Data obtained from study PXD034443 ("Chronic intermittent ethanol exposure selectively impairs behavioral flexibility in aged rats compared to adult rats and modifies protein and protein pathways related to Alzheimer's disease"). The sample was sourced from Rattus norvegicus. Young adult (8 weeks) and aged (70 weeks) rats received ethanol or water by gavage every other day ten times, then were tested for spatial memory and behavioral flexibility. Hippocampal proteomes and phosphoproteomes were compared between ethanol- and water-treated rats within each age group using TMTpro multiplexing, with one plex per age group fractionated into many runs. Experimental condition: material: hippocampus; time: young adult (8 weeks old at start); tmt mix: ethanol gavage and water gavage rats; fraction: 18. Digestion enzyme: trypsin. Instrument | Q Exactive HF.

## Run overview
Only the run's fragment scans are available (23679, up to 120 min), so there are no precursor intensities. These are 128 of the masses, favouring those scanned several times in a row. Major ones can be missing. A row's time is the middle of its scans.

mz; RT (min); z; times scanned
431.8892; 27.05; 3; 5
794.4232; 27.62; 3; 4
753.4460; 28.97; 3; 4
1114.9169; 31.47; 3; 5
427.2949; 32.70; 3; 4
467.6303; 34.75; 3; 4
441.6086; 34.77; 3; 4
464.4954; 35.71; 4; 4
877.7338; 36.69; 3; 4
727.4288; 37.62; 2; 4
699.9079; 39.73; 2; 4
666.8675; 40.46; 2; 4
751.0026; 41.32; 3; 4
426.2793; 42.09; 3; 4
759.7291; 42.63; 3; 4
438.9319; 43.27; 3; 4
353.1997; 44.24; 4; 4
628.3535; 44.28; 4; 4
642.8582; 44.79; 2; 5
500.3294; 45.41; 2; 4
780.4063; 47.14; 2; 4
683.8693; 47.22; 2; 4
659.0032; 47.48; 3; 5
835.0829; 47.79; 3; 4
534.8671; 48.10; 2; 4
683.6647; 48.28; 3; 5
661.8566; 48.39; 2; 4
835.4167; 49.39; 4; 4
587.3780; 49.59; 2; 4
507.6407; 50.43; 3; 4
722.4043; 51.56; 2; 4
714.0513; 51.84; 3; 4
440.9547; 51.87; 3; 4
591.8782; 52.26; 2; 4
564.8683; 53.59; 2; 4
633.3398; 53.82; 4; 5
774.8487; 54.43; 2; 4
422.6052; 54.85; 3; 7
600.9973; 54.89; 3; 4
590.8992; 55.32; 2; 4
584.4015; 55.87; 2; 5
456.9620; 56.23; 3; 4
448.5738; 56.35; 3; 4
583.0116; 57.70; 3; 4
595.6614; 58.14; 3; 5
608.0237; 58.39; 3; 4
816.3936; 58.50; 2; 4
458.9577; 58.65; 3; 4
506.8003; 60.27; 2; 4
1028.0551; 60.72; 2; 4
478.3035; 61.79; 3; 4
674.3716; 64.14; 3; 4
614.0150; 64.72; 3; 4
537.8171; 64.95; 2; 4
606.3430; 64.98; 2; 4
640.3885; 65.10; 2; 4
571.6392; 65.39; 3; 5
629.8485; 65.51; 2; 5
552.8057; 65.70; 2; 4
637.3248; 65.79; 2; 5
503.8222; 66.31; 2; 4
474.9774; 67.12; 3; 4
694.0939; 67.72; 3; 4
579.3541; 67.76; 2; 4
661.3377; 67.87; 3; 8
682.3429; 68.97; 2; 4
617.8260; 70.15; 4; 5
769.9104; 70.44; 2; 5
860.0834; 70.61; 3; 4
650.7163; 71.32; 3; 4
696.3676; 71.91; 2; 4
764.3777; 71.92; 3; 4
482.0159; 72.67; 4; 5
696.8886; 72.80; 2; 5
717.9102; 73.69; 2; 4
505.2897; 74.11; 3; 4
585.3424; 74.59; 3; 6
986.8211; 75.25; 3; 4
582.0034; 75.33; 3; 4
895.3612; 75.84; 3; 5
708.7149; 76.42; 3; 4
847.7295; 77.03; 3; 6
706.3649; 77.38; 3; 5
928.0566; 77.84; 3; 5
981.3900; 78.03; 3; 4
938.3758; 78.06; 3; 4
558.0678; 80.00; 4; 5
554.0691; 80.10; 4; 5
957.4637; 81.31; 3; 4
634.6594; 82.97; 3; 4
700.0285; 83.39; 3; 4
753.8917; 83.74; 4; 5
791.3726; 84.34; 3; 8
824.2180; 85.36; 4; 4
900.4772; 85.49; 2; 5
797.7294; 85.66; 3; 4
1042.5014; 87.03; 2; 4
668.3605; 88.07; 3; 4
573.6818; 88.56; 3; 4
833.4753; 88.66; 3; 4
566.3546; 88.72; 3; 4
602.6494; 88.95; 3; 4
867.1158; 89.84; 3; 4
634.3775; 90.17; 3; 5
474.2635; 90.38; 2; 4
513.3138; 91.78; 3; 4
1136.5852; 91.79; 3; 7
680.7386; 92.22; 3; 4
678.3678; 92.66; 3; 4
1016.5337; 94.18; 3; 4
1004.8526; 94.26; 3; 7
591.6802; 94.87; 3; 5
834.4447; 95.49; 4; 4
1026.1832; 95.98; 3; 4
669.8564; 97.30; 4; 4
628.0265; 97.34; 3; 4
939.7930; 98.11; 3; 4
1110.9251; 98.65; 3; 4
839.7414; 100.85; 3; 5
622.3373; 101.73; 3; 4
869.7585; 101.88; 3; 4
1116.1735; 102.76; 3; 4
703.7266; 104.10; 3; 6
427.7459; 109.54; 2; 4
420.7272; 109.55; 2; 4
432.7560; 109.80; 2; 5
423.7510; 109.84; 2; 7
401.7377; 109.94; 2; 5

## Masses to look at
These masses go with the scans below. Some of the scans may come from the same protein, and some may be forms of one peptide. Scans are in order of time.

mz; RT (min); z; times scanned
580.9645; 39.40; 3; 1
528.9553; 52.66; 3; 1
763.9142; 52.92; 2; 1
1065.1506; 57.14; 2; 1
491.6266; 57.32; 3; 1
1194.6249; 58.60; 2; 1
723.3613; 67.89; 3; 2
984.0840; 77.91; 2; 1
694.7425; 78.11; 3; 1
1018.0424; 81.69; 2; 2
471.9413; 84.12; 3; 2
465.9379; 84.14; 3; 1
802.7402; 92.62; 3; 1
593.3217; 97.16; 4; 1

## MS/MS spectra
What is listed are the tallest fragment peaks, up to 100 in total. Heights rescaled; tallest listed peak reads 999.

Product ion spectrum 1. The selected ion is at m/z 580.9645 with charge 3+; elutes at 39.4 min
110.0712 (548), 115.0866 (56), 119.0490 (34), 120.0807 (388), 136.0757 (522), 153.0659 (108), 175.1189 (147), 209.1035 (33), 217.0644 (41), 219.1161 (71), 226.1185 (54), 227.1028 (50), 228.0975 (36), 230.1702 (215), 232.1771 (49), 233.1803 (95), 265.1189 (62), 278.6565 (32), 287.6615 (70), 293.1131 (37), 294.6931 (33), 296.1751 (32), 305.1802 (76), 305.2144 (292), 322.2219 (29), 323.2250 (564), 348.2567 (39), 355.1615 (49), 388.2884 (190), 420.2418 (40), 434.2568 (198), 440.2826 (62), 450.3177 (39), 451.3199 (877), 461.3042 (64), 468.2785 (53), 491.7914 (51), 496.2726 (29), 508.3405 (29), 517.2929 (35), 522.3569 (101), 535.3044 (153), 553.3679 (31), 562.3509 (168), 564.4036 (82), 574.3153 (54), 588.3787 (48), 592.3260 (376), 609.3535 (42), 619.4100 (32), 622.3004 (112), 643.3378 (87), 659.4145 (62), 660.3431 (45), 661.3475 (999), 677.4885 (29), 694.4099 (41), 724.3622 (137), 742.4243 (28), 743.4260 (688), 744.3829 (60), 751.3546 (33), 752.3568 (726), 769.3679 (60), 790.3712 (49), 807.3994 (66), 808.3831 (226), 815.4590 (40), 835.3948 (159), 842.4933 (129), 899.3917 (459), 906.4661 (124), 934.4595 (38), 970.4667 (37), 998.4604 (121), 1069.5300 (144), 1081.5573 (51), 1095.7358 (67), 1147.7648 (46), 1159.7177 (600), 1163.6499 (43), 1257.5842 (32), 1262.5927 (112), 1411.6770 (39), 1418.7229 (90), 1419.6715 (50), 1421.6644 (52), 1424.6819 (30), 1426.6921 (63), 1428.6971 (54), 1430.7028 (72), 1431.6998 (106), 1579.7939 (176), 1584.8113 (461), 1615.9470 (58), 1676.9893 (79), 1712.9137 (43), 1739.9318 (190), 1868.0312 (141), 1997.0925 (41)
Interpreted peaks: 451.3199 y1; 752.3568 b4; 743.4260 y3; 136.0757 Y immonium; 899.3917 b5; 592.3260 b3; 305.2144 intact tag; 434.2568 b1; 562.3509 y2-H2O; 835.3948 b5-CH4SO; 535.3044 b2; 724.3622 a4; 842.4933 y4; 998.4604 b6; 574.3153 b3-H2O; 934.4595 b6-CH4SO; 970.4667 a6; 517.2929 b2-H2O
Plausible peptides:
1) (tmtpro)-ETGC(cam)M(ox)VYEK(tmtpro): 99%

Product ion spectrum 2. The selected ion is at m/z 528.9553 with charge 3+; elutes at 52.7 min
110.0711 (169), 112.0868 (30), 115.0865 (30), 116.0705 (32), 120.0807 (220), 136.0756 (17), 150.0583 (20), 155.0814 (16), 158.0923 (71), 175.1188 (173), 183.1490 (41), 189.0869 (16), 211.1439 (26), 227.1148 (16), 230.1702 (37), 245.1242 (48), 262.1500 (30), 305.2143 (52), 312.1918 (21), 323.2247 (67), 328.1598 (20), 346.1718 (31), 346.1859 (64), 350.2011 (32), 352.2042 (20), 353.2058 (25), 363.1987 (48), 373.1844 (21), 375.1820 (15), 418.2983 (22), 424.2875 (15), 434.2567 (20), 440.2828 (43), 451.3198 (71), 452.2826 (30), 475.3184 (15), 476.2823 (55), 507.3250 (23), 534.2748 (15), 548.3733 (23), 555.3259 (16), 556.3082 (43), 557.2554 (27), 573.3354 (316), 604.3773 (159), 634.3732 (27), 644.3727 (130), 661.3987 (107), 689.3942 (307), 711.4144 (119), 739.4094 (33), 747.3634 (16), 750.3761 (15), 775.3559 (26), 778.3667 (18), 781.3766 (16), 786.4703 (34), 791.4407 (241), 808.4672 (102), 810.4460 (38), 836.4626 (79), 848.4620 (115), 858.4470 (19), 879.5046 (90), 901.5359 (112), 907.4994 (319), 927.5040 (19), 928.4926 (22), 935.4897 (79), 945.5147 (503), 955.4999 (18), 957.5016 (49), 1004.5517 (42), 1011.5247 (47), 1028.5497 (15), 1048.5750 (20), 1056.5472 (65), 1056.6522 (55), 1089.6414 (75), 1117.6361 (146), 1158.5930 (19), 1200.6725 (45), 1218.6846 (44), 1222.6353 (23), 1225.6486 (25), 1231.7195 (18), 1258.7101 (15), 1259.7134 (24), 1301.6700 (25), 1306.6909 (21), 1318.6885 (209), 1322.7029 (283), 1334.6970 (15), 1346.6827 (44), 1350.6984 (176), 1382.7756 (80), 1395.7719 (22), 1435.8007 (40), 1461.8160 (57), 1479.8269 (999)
Interpreted peaks: nothing assigned
Plausible peptides: none found

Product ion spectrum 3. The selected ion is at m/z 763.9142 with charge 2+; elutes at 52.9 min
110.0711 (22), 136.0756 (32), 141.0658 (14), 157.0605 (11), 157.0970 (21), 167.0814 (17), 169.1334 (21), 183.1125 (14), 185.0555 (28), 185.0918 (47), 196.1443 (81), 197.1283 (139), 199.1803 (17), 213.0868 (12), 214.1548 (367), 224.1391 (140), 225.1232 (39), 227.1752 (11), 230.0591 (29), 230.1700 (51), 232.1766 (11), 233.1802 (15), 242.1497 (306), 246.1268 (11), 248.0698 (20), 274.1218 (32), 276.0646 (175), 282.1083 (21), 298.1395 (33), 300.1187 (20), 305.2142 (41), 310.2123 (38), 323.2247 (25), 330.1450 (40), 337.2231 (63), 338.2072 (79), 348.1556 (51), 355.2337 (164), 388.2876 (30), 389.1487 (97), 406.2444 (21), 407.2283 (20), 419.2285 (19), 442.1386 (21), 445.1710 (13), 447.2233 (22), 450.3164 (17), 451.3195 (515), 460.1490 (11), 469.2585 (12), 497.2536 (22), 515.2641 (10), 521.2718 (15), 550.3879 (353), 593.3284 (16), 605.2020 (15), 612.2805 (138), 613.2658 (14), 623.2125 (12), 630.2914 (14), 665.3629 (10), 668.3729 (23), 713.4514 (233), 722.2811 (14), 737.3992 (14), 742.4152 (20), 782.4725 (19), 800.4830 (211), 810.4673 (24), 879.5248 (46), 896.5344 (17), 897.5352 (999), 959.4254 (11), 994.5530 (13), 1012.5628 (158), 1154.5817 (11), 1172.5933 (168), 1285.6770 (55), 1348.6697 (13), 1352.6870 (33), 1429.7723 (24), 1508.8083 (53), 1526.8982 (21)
Interpreted peaks: 897.5352 y5; 451.3195 y1; 214.1548 a2; 550.3879 y2; 242.1497 b2; 713.4514 y3; 800.4830 y4; 276.0646 int C(cam)D; 1172.5933 y7; 355.2337 b3; 1012.5628 y6; 224.1391 b2-H2O; 612.2805 b5-H2O; 389.1487 int IC(cam)D; 338.2072 b3-NH3; 337.2231 b3-H2O; 1285.6770 y8; 348.1556 int PSY; 185.0918 int PS; 879.5248 y5-H2O; 305.2142 intact tag; 330.1450 int PSY-H2O; 225.1232 b2-NH3; 274.1218 int IC(cam); 136.0756 Y immonium; 497.2536 b4-H2O; 447.2233 int PSYV; 282.1083 int DPS-H2O; 157.0970 int PS-CO; 300.1187 int DPS; 248.0698 int C(cam)D-CO; 782.4725 y4-H2O; 199.1803 int LI-CO; 167.0814 int PS-H2O; 613.2658 b5-NH3; 630.2914 b5; 994.5530 y6-H2O; 213.0868 int DP; 460.1490 int C(cam)DPS; 227.1752 int LI; 1154.5817 y7-H2O; 246.1268 int IC(cam)-CO; 959.4254 b8-H2O; 515.2641 b4
Plausible peptides:
1) QLIC(cam)DPSYVK(tmtpro): 99%

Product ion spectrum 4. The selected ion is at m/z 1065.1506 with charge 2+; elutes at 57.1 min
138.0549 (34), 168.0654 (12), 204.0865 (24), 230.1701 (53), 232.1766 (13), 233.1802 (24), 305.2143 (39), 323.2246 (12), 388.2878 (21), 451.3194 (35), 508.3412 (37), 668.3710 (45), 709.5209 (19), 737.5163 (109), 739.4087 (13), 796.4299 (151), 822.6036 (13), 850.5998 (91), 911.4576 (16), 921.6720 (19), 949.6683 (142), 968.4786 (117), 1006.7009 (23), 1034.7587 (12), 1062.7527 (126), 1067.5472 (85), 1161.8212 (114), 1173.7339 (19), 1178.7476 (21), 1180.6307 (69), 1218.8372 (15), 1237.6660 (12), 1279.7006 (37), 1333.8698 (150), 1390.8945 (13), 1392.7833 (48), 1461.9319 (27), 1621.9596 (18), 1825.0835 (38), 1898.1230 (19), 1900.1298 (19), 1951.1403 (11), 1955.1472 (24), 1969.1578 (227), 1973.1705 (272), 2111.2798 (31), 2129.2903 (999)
Interpreted peaks: 2129.2903 precursor; 796.4299 y5; 1333.8698 b7; 949.6683 b3; 1062.7527 b4; 968.4786 y7; 1161.8212 b5; 737.5163 b1; 850.5998 b2; 1067.5472 y8; 1180.6307 y9; 1392.7833 y11; 668.3710 y3; 305.2143 intact tag; 508.3412 y2; 1279.7006 y10; 451.3194 y1; 1461.9319 b9; 921.6720 a3; 709.5209 a1; 1621.9596 b10; 911.4576 y6; 1218.8372 b6; 822.6036 a2; 1390.8945 b8; 739.4087 y4; 1034.7587 a4
Plausible peptides:
1) (tmtpro)-K(tmtpro)LVIVGDGAC(cam)GK(tmtpro): 99%

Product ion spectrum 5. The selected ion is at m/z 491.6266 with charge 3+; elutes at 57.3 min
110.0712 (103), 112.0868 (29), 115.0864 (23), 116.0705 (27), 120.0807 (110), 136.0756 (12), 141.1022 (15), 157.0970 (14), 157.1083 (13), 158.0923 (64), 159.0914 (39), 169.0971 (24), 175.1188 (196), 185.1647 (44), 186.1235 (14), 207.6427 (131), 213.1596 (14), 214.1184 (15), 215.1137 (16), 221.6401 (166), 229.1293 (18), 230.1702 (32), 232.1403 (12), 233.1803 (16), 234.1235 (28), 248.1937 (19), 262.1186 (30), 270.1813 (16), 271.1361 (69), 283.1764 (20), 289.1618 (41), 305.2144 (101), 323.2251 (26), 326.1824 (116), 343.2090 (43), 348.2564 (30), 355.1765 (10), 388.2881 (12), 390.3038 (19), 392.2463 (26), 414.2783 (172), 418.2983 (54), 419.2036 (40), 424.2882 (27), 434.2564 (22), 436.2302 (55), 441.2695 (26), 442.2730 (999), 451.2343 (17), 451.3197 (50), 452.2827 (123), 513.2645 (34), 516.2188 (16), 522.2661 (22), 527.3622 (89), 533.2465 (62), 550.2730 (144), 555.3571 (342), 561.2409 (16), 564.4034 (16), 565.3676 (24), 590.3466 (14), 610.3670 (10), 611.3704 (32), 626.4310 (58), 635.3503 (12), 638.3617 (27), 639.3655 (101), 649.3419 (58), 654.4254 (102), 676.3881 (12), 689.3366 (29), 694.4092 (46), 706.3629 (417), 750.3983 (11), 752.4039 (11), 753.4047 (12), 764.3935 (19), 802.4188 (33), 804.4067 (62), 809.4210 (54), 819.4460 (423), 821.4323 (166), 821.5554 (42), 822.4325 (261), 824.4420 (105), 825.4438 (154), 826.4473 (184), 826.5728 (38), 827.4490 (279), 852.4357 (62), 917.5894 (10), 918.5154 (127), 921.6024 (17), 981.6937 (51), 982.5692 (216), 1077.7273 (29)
Interpreted peaks: 442.2730 b1; 819.4460 y8; 706.3629 y7; 555.3571 b2; 175.1188 y1; 414.2783 a1; 221.6401 b1++; 550.2730 y5; 918.5154 y9; 120.0807 F immonium; 110.0712 H immonium; 654.4254 b3; 305.2144 intact tag; 527.3622 a2; 158.0923 y1-NH3; 533.2465 y5-NH3; 626.4310 a3; 649.3419 y6; 436.2302 y4; 185.1647 int IV-CO; 289.1618 y3; 419.2036 y4-NH3; 802.4188 y8-NH3; 262.1186 int NF; 689.3366 y7-NH3; 112.0868 R-NH3 immonium; 234.1235 int NF-CO; 215.1137 y2-NH3; 270.1813 int VLG; 214.1184 int VN; 213.1596 int IV; 157.0970 int GV; 186.1235 int VN-CO; 157.1083 y1-H2O; 232.1403 y2
Plausible peptides:
1) (tmtpro)-HIVLGVNFGGR: 99%

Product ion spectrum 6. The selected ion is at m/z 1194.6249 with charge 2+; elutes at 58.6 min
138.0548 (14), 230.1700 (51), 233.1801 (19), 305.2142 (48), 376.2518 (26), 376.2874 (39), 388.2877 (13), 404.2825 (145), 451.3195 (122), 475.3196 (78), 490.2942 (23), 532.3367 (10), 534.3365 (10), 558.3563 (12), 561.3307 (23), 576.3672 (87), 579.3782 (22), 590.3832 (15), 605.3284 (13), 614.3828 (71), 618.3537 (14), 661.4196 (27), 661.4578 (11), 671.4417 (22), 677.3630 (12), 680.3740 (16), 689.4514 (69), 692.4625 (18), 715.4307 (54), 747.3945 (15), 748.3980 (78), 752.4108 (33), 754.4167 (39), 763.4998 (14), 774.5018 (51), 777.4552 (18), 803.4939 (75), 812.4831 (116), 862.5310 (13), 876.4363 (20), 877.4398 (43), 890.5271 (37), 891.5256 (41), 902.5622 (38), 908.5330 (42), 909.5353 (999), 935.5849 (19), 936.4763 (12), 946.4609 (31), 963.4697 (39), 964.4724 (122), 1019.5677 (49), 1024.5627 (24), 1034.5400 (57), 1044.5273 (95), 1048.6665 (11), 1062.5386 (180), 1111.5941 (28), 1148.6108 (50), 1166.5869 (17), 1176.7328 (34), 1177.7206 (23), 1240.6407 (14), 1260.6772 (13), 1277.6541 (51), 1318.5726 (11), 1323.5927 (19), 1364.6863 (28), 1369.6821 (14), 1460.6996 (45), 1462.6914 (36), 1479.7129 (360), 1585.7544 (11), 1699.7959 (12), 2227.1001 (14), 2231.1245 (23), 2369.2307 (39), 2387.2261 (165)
Interpreted peaks: 909.5353 y5; 1479.7129 b11; 404.2825 b1; 451.3195 y1; 812.4831 y4; 576.3672 b3; 475.3196 b2; 803.4939 b5; 614.3828 y2; 689.4514 b4; 715.4307 y3; 1277.6541 b9; 1148.6108 b8; 1019.5677 b7; 305.2142 intact tag; 891.5256 y5-H2O; 376.2874 a1; 890.5271 b6; 1462.6914 b11-NH3; 1364.6863 b10; 1111.5941 y7; 1024.5627 y6; 671.4417 b4-H2O; 1369.6821 y9; 1240.6407 y8; 862.5310 a6; 1699.7959 y12; 558.3563 b3-H2O; 661.4578 a4; 1585.7544 y11
Plausible peptides:
1) (tmtpro)-VATLNSEEESDPPTYK(tmtpro): 99%

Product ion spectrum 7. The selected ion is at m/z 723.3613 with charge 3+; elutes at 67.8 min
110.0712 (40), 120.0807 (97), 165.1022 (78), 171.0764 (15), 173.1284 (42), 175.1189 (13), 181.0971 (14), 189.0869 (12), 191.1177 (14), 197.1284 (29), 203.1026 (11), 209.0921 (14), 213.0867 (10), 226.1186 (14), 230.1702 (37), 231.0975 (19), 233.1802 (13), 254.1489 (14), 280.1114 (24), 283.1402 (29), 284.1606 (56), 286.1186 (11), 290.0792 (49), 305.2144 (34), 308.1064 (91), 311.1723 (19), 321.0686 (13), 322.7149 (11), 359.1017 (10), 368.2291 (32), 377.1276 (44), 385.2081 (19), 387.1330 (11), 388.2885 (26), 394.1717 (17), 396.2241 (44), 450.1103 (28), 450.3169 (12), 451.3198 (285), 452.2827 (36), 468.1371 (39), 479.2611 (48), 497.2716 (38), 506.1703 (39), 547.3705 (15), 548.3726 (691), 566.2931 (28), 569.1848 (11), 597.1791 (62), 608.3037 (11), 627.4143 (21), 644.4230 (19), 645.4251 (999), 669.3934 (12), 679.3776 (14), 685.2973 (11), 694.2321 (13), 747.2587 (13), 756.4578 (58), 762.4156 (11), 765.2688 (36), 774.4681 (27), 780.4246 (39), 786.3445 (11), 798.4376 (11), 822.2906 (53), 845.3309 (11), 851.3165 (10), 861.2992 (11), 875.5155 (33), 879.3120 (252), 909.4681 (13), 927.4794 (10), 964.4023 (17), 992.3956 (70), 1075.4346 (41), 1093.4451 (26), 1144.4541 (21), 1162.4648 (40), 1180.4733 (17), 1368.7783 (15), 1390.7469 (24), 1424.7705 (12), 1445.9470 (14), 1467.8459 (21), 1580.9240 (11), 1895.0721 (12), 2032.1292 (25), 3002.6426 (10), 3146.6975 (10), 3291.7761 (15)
Interpreted peaks: 645.4251 y3; 548.3726 y2; 451.3198 y1; 879.3120 b8; 120.0807 F immonium; 308.1064 b2; 992.3956 b9; 597.1791 b4; 756.4578 y4-H2O; 822.2906 b7; 290.0792 int C(cam)E; 396.2241 int PAGGL; 1075.4346 b10-H2O; 1162.4648 b11-H2O; 468.1371 b3; 497.2716 int PAGGLT; 765.2688 b6; 305.2144 intact tag; 875.5155 y5; 283.1402 int PAGG; 450.1103 int C(cam)C(cam)E; 774.4681 y4; 1093.4451 b10; 280.1114 a2; 627.4143 y3-H2O; 231.0975 int TE; 1180.4733 b11; 964.4023 a9; 171.0764 int TS-H2O; 226.1186 int PAG; 747.2587 b6-H2O; 321.0686 int C(cam)C(cam); 694.2321 b5; 189.0869 int TS; 387.1330 int C(cam)EP; 569.1848 a4; 203.1026 int TE-CO; 861.2992 b8-H2O; 213.0867 int TE-H2O; 851.3165 a8
Plausible peptides:
1) FC(cam)C(cam)EPAGGLTSLTEPPK(tmtpro): 99%

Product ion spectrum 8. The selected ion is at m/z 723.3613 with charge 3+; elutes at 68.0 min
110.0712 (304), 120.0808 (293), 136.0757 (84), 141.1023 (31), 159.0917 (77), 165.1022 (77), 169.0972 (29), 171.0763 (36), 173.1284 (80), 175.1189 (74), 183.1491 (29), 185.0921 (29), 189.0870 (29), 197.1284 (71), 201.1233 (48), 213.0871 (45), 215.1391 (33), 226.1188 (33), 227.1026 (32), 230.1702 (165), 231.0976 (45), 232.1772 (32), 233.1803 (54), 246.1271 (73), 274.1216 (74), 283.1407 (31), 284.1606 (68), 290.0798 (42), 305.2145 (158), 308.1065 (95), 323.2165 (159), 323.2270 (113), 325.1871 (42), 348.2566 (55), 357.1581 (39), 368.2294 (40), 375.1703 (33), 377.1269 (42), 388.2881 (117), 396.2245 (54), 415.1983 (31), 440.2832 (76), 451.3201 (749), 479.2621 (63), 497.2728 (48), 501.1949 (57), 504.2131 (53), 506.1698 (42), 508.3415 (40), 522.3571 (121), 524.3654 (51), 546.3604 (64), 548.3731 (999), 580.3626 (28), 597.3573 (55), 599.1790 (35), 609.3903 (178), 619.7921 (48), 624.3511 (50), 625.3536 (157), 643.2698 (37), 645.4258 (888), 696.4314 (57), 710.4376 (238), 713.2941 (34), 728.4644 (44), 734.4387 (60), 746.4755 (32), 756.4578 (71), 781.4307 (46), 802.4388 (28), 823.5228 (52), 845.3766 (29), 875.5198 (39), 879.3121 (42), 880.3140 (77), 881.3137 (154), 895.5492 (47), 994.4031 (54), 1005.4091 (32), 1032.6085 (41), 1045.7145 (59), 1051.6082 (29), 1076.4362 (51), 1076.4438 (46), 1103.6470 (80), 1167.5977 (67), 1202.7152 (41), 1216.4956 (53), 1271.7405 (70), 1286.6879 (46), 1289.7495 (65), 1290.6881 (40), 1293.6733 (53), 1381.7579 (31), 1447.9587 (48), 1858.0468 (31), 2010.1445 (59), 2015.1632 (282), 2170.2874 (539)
The same precursor as scan 7 and at about the same time. Shared peaks include scan 7's b2, b8, y1, y2, y3 and y5.
Interpreted peaks: 548.3731 y2; 645.4258 y3; 451.3201 y1; 120.0808 F immonium; 323.2165 y3++; 305.2145 intact tag; 308.1065 b2; 756.4578 y4-H2O; 396.2245 int PAGGL; 497.2728 int PAGGLT; 879.3121 b8; 875.5198 y5; 226.1188 int PAG; 283.1407 int PAGG
Plausible peptides:
1) FC(cam)C(cam)EPAGGLTSLTEPPK(tmtpro): 85%
2) something else: 15%

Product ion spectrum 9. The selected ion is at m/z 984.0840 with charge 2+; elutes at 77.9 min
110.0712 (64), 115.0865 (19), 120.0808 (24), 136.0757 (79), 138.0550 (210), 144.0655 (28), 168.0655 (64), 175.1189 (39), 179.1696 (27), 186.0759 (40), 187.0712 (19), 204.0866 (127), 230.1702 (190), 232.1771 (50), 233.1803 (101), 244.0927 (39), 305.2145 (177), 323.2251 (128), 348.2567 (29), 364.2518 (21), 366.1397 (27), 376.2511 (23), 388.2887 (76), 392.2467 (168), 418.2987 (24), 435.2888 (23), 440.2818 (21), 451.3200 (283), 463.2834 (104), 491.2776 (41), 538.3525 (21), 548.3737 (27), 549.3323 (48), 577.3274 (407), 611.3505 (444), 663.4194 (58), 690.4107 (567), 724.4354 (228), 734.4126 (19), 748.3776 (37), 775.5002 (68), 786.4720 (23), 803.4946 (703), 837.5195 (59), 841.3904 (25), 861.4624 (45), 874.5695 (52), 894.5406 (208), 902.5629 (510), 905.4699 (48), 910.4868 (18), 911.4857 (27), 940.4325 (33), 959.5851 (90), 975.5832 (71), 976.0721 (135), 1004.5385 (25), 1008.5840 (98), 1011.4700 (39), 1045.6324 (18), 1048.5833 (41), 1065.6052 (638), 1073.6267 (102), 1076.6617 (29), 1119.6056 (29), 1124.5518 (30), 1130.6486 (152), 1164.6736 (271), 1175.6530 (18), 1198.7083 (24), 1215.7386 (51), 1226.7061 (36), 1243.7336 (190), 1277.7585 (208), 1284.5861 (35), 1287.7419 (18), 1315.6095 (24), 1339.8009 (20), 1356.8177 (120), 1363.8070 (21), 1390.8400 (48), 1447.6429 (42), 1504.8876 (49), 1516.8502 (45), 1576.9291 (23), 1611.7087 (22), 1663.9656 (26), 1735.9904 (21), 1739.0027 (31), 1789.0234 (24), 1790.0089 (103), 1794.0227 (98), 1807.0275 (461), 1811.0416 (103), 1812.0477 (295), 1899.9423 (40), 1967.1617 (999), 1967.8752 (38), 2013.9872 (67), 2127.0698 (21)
Interpreted peaks: 1967.1617 precursor; 803.4946 b5; 1065.6052 y7; 690.4107 b4; 902.5629 b6; 611.3505 y2; 577.3274 b3; 451.3200 y1; 1164.6736 y8; 724.4354 y3; 894.5406 y5; 1277.7585 y9; 1243.7336 b10; 305.2145 intact tag; 392.2467 b1; 1130.6486 b9; 1356.8177 b11; 463.2834 b2; 1073.6267 b8; 1008.5840 y6; 959.5851 b7; 775.5002 a5; 837.5195 y4; 874.5695 a6; 1215.7386 a10; 1504.8876 y11; 1390.8400 y10; 549.3323 a3; 1516.8502 b12; 1048.5833 y7-NH3; 1226.7061 b10-NH3; 435.2888 a2; 786.4720 b5-NH3; 364.2518 a1; 1339.8009 b11-NH3; 1045.6324 a8
Plausible peptides:
1) (tmtpro)-SANILVGNGLIC(cam)K(tmtpro): 99%

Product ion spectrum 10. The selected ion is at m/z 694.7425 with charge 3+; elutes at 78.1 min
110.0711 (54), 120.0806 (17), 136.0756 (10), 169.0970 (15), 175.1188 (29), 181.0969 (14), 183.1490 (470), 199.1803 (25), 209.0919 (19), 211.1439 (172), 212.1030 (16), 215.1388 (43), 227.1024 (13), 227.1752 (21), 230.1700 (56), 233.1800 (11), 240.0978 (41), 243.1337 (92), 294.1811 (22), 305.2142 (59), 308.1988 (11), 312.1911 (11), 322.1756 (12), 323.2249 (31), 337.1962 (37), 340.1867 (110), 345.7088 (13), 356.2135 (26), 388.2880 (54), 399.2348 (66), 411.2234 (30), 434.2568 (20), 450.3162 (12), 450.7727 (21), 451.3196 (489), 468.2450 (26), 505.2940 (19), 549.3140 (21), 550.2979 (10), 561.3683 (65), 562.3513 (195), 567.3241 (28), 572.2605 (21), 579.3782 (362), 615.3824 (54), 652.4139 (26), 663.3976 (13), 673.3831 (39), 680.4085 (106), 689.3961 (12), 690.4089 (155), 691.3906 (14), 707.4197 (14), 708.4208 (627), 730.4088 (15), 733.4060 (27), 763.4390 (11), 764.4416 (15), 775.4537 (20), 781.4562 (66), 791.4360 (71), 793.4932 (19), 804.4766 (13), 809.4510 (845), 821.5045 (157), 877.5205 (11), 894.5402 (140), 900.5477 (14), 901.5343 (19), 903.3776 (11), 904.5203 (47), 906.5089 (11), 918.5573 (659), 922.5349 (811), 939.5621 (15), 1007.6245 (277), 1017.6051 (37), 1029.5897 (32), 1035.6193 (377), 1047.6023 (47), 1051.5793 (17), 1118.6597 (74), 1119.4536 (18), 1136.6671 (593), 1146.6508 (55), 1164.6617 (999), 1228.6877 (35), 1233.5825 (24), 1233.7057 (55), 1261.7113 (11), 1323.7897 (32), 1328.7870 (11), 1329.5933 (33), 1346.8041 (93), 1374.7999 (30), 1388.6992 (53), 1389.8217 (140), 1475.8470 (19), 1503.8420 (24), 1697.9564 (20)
Interpreted peaks: 1164.6617 b10; 809.4510 b7; 922.5349 b8; 918.5573 y5; 708.4208 y3; 1136.6671 a10; 451.3196 y1; 183.1490 int PI-CO; 1035.6193 b9; 579.3782 y2; 1007.6245 a9; 562.3513 y2-NH3; 211.1439 int PI; 821.5045 y4; 690.4089 y3-H2O; 894.5402 a8; 340.1867 int LEP; 680.4085 b6; 1346.8041 a12; 243.1337 b2; 791.4360 b7-H2O; 399.2348 b3; 781.4562 a7; 561.3683 y2-H2O; 305.2142 intact tag; 1146.6508 b10-H2O; 1047.6023 y6; 904.5203 b8-H2O; 215.1388 a2; 1017.6051 b9-H2O; 1029.5897 y6-H2O; 1374.7999 b12; 411.2234 int PALE; 567.3241 b5; 468.2450 int PIEQ; 652.4139 a6; 199.1803 int LL-CO; 1503.8420 b13; 227.1752 int LL; 450.7727 y5-H2O++; 549.3140 b5-H2O; 901.5343 y5-NH3; 209.0919 int EP-H2O; 1475.8470 a13; 169.0970 int PA; 900.5477 y5-H2O; 691.3906 y3-NH3; 804.4766 y4-NH3; 227.1024 int EP; 345.7088 y3-H2O++; 322.1756 int LEP-H2O; 1261.7113 b11; 550.2979 b5-NH3
Plausible peptides:
1) EIRPALELLEPIEQK(tmtpro): 99%

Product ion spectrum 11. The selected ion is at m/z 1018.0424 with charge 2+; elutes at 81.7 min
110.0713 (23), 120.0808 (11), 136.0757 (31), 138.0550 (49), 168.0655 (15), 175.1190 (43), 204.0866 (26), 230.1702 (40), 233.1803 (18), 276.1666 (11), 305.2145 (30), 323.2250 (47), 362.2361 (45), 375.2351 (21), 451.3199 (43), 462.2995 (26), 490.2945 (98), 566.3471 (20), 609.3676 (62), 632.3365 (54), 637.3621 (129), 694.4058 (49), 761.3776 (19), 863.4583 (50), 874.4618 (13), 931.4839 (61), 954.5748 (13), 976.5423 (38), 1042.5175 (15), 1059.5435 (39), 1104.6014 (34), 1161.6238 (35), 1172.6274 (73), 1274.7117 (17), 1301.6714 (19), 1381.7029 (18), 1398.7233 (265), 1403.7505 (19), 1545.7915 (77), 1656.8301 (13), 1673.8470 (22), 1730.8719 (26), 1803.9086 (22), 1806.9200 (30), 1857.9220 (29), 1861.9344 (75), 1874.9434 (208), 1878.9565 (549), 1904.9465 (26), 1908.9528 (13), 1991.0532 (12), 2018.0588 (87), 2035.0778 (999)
Interpreted peaks: 2035.0778 precursor; 1398.7233 y12; 637.3621 b3; 490.2945 b2; 1545.7915 y13; 1172.6274 y10; 609.3676 a3; 931.4839 y8; 632.3365 y5; 863.4583 b5; 362.2361 b1; 175.1190 y1; 1059.5435 y9; 976.5423 b6; 1161.6238 b8; 1104.6014 b7; 305.2145 intact tag; 462.2995 a2; 1673.8470 y14; 375.2351 y3; 1403.7505 b10; 761.3776 y6; 1301.6714 y11; 1381.7029 y12-NH3; 1274.7117 b9; 1042.5175 y9-NH3; 1656.8301 y14-NH3; 874.4618 y7; 276.1666 y2; 120.0808 F immonium
Plausible peptides:
1) (tmtpro)-GQFPELQGLEQEVTR: 99%

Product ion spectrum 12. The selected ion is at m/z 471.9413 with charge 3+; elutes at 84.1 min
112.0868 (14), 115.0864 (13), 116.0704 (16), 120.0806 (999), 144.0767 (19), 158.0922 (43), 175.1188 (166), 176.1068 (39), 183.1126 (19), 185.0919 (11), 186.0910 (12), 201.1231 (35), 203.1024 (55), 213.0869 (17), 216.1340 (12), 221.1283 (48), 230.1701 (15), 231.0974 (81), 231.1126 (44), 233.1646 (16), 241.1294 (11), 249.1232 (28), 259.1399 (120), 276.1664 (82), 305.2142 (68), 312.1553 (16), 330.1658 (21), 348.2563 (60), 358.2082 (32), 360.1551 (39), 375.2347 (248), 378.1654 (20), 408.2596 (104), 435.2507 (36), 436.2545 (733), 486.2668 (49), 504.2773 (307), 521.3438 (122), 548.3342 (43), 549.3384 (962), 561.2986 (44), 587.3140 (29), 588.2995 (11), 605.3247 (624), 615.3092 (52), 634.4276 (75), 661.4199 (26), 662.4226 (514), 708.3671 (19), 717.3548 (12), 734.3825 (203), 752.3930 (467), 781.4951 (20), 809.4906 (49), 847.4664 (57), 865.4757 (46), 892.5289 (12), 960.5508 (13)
Interpreted peaks: 120.0806 F immonium; 549.3384 b2; 436.2545 b1; 605.3247 y5; 662.4226 b3; 752.3930 y6; 504.2773 y4; 375.2347 y3; 734.3825 y6-H2O; 175.1188 y1; 521.3438 a2; 259.1399 y2-NH3; 408.2596 a1; 276.1664 y2; 231.0974 int TE; 634.4276 a3; 305.2142 intact tag; 847.4664 y7-H2O; 203.1024 int TE-CO; 809.4906 b4; 486.2668 y4-H2O; 221.1283 int FT-CO; 865.4757 y7; 231.1126 int FT-H2O; 158.0922 y1-NH3; 360.1551 int FTE-H2O; 201.1231 int VT; 358.2082 y3-NH3; 587.3140 y5-H2O; 249.1232 int FT; 330.1658 int TEV; 781.4951 a4; 378.1654 int FTE; 183.1126 int VT-H2O; 213.0869 int TE-H2O; 312.1553 int TEV-H2O; 112.0868 R-NH3 immonium; 960.5508 y8-H2O; 892.5289 b5-H2O; 588.2995 y5-NH3
Plausible peptides:
1) (tmtpro)-MLLFTEVTR: 99%

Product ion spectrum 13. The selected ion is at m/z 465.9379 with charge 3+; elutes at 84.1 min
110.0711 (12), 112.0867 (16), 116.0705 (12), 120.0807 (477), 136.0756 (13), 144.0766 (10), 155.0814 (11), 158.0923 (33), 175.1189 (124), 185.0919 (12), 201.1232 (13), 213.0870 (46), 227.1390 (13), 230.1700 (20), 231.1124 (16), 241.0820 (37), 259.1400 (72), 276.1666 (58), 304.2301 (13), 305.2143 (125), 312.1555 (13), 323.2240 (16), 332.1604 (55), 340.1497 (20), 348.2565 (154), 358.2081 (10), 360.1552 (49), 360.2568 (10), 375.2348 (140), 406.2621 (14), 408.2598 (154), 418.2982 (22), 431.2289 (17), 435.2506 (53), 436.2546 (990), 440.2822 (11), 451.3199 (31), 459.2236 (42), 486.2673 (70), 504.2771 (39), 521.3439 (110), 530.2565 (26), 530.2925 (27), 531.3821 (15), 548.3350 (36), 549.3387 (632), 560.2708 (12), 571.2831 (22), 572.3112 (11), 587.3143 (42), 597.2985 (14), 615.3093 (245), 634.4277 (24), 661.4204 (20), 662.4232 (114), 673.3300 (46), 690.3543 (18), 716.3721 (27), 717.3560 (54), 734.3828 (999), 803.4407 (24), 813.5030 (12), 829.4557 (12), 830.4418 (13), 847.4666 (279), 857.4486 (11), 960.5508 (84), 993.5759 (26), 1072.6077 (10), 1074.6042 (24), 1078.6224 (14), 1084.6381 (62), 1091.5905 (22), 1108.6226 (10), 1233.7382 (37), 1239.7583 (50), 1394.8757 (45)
Relative to scan 12, the neutral mass is about 18.01 Da lighter. Shared peaks include scan 12's b1, b2, b3, y1, y2, y3 and y4. Shifted by that mass: that scan's y5 to 587.3143, y6 to 734.3828, y7 to 847.4666.
Interpreted peaks: 734.3828 y6; 436.2546 b1; 549.3387 b2; 120.0807 F immonium; 847.4666 y7; 408.2598 a1; 375.2348 y3; 305.2143 intact tag; 175.1189 y1; 662.4232 b3; 521.3439 a2; 960.5508 y8; 259.1400 y2-NH3; 486.2673 y4-H2O; 276.1666 y2; 717.3560 y6-NH3; 360.1552 int FT(-h2o)E; 213.0870 int T(-h2o)E; 587.3143 y5; 459.2236 int FT(-h2o)EV; 504.2771 y4; 158.0923 y1-NH3; 716.3721 y6-H2O; 634.4277 a3; 112.0867 R-NH3 immonium; 231.1124 int FT(-h2o); 312.1555 int T(-h2o)EV; 201.1232 int VT; 830.4418 y7-NH3; 829.4557 y7-H2O; 185.0919 int T(-h2o)E-CO; 358.2081 y3-NH3
Plausible peptides:
1) (tmtpro)-MLLFT(-h2o)EVTR: 85%
2) (tmtpro)-MLLFTE(-h2o)VTR: 5%

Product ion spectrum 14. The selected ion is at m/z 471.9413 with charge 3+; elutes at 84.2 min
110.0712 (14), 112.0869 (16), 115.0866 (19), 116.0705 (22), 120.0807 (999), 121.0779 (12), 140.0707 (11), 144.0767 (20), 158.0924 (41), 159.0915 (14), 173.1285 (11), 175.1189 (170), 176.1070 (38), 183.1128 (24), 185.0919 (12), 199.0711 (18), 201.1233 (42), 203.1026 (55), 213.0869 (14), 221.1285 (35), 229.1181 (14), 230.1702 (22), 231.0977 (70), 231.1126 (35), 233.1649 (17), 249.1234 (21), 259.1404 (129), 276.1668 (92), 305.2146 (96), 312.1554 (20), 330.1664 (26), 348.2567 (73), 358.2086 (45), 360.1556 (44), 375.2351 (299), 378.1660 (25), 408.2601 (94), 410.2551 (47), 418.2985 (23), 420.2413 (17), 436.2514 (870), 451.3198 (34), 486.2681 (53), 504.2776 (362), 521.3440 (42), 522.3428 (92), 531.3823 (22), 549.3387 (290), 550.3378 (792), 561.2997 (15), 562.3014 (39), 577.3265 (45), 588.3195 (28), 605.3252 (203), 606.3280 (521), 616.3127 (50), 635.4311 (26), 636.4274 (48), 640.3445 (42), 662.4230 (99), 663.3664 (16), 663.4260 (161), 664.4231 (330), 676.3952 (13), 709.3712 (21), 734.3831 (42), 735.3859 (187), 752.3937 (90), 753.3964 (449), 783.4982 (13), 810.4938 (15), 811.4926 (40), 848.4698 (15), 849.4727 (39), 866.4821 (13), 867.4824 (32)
The same precursor as scan 12 and at about the same time. The peaks in common include that scan's b2, b3, y1, y2, y3, y4, y5 and y6.
Interpreted peaks: 120.0807 F immonium; 436.2514 b1; 504.2776 y4; 375.2351 y3; 549.3387 b2; 605.3252 y5; 175.1189 y1; 259.1404 y2-NH3; 662.4230 b3; 305.2146 intact tag; 408.2601 a1; 276.1668 y2; 752.3937 y6; 231.0977 int TE; 203.1026 int TE-CO; 486.2681 y4-H2O; 358.2086 y3-NH3; 360.1556 int FTE-H2O; 734.3831 y6-H2O; 201.1233 int VT; 521.3440 a2; 158.0924 y1-NH3; 221.1285 int FT-CO; 231.1126 int FT-H2O; 330.1664 int TEV; 378.1660 int FTE; 183.1128 int VT-H2O; 249.1234 int FT; 312.1554 int TEV-H2O; 112.0869 R-NH3 immonium; 213.0869 int TE-H2O; 229.1181 int EV; 173.1285 int VT-CO
Plausible peptides:
1) (tmtpro)-MLLFTEVTR: 99%

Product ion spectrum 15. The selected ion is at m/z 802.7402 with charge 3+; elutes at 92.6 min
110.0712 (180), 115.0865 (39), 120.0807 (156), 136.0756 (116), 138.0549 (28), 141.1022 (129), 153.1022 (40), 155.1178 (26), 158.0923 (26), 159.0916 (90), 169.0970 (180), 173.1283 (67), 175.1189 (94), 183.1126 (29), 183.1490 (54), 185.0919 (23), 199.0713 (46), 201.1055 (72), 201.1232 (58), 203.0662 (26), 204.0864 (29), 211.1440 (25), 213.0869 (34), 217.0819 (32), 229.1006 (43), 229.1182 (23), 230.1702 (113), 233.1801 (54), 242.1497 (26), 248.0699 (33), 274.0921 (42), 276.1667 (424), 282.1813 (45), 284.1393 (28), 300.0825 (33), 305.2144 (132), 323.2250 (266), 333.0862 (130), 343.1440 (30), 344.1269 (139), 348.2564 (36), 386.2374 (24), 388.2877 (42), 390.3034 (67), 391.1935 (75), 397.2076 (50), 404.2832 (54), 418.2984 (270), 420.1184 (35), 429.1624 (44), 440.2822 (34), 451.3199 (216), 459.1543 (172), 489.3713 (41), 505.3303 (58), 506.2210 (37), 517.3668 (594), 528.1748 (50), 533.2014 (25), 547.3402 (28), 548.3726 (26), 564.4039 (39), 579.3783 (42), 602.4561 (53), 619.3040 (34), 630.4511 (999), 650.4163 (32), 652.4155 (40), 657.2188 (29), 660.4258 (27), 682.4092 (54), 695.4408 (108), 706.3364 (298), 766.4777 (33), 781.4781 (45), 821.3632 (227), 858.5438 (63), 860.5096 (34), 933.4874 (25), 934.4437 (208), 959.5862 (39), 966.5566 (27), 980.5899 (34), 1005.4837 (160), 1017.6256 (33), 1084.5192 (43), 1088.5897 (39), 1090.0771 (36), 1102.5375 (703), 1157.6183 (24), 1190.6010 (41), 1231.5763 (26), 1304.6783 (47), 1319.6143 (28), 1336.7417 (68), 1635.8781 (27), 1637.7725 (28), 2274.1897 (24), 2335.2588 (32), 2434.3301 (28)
Interpreted peaks: 630.4511 b3; 1102.5375 y10; 517.3668 b2; 276.1667 y2; 706.3364 y6; 418.2984 b1; 821.3632 y7; 934.4437 y8; 169.0970 int PA; 459.1543 int PMDD; 1005.4837 y9; 344.1269 int PMD; 305.2144 intact tag; 141.1022 int PA-CO; 175.1189 y1; 391.1935 y3; 201.1055 int PM-CO; 173.1283 int SL-CO; 390.3034 a1; 858.5438 b5; 201.1232 int SL; 183.1490 int LP-CO; 602.4561 a3; 397.2076 int PALN(deam); 1304.6783 b9; 199.0713 int SE-H2O; 282.1813 int PAL; 429.1624 int DSEP; 1084.5192 y10-H2O; 229.1006 int PM; 489.3713 a2; 1088.5897 b7; 506.2210 y4; 619.3040 y5; 217.0819 int SE; 183.1126 int SL-H2O; 158.0923 y1-NH3; 1231.5763 y11; 203.0662 int DS; 211.1440 int LP; 1157.6183 b8-H2O; 229.1182 int LN(deam)
Plausible peptides:
1) (tmtpro)-LVLPMDDSEPALN(deam)SLDDTR: 99%

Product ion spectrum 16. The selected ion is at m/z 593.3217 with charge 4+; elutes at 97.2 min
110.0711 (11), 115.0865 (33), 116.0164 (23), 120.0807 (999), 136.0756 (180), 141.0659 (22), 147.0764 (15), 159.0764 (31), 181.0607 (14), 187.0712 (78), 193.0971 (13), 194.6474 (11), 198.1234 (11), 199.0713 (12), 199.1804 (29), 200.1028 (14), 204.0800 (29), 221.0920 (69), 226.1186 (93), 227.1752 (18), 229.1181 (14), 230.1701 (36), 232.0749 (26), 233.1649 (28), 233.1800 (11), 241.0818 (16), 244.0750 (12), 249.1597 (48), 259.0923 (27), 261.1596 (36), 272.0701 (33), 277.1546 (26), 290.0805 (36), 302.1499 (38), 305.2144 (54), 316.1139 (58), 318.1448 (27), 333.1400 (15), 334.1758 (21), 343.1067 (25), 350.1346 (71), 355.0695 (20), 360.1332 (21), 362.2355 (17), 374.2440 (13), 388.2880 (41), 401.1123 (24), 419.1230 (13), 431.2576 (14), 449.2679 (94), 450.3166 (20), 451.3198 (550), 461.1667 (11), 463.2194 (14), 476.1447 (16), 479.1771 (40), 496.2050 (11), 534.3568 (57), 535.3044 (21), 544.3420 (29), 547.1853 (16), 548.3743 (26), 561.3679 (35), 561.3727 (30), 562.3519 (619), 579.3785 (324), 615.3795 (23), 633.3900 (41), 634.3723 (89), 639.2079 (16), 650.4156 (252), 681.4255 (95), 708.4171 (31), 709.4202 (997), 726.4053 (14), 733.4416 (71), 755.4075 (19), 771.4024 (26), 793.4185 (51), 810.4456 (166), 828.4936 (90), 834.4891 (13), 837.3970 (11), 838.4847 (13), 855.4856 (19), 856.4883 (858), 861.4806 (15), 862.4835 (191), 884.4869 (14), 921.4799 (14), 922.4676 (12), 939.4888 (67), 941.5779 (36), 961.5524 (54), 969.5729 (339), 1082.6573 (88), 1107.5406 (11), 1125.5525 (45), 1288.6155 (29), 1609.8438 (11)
Interpreted peaks: 120.0807 F immonium; 709.4202 b4; 856.4883 b5; 562.3519 b3; 451.3198 y1; 969.5729 b6; 579.3785 y2; 650.4156 y3; 136.0756 Y immonium; 810.4456 y4; 681.4255 a4; 449.2679 b2; 828.4936 a5; 1082.6573 b7; 187.0712 int GE; 350.1346 int YGE; 221.0920 int YG; 939.4888 y5; 316.1139 int GEE; 534.3568 a3; 305.2144 intact tag; 793.4185 y4-NH3; 249.1597 int LY-CO; 1125.5525 y7; 633.3900 y3-NH3; 479.1771 int YGEE; 941.5779 a6; 290.0805 int EC(cam); 261.1596 int LF; 561.3679 y2-H2O; 272.0701 int EC(cam)-H2O; 159.0764 int GE-CO; 1288.6155 y8; 544.3420 b3-H2O; 204.0800 int C(cam)A-CO; 199.1804 int LL-CO; 233.1649 int LF-CO; 259.0923 int EE; 277.1546 int LY; 232.0749 int C(cam)A; 401.1123 int EEC(cam)-H2O; 334.1758 int LYG; 360.1332 int C(cam)AQ; 227.1752 int LL; 362.2355 b1; 241.0818 int EE-H2O; 476.1447 int GEEC(cam); 463.2194 int LYGE; 431.2576 b2-H2O; 200.1028 int AQ; 921.4799 y5-H2O; 419.1230 int EEC(cam); 193.0971 int YG-CO; 374.2440 int FLL; 838.4847 b5-H2O; 922.4676 y5-NH3; 1107.5406 y7-H2O
Plausible peptides:
1) (tmtpro)-GSLFFLLYGEEC(cam)AQK(tmtpro): 99%

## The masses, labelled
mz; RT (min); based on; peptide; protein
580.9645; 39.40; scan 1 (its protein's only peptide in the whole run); (tmtpro)-ETGC(cam)M(ox)VYEK(tmtpro); Slc38a1 (rests on one peptide)
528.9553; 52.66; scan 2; unknown; -
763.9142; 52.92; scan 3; QLIC(cam)DPSYVK(tmtpro); Gdi2
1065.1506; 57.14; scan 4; (tmtpro)-K(tmtpro)LVIVGDGAC(cam)GK(tmtpro); Rhoa
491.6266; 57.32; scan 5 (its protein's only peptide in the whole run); (tmtpro)-HIVLGVNFGGR; Vash1 (rests on one peptide)
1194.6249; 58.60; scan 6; (tmtpro)-VATLNSEEESDPPTYK(tmtpro); Hdlbp
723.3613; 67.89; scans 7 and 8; FC(cam)C(cam)EPAGGLTSLTEPPK(tmtpro); Ndufv2
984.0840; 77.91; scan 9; (tmtpro)-SANILVGNGLIC(cam)K(tmtpro); Fyn
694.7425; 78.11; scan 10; EIRPALELLEPIEQK(tmtpro); Gdi2
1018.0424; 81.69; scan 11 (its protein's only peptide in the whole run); (tmtpro)-GQFPELQGLEQEVTR; Ripor1 (rests on one peptide)
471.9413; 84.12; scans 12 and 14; (tmtpro)-MLLFTEVTR; Gdi2
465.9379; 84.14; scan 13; (tmtpro)-MLLFT(-h2o)EVTR (site uncertain); Gdi2
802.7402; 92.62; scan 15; (tmtpro)-LVLPMDDSEPALN(deam)SLDDTR; Slc9a6
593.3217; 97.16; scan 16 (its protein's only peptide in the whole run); (tmtpro)-GSLFFLLYGEEC(cam)AQK(tmtpro); Armc10 (rests on one peptide)

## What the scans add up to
- Scans 3, 10, 12, 13 and 14: 3 peptides of Rab GDP dissociation inhibitor beta (Gdi2, P50399). These scans cover residues 90-98, 279-288 and 365-379 of its 445 residues.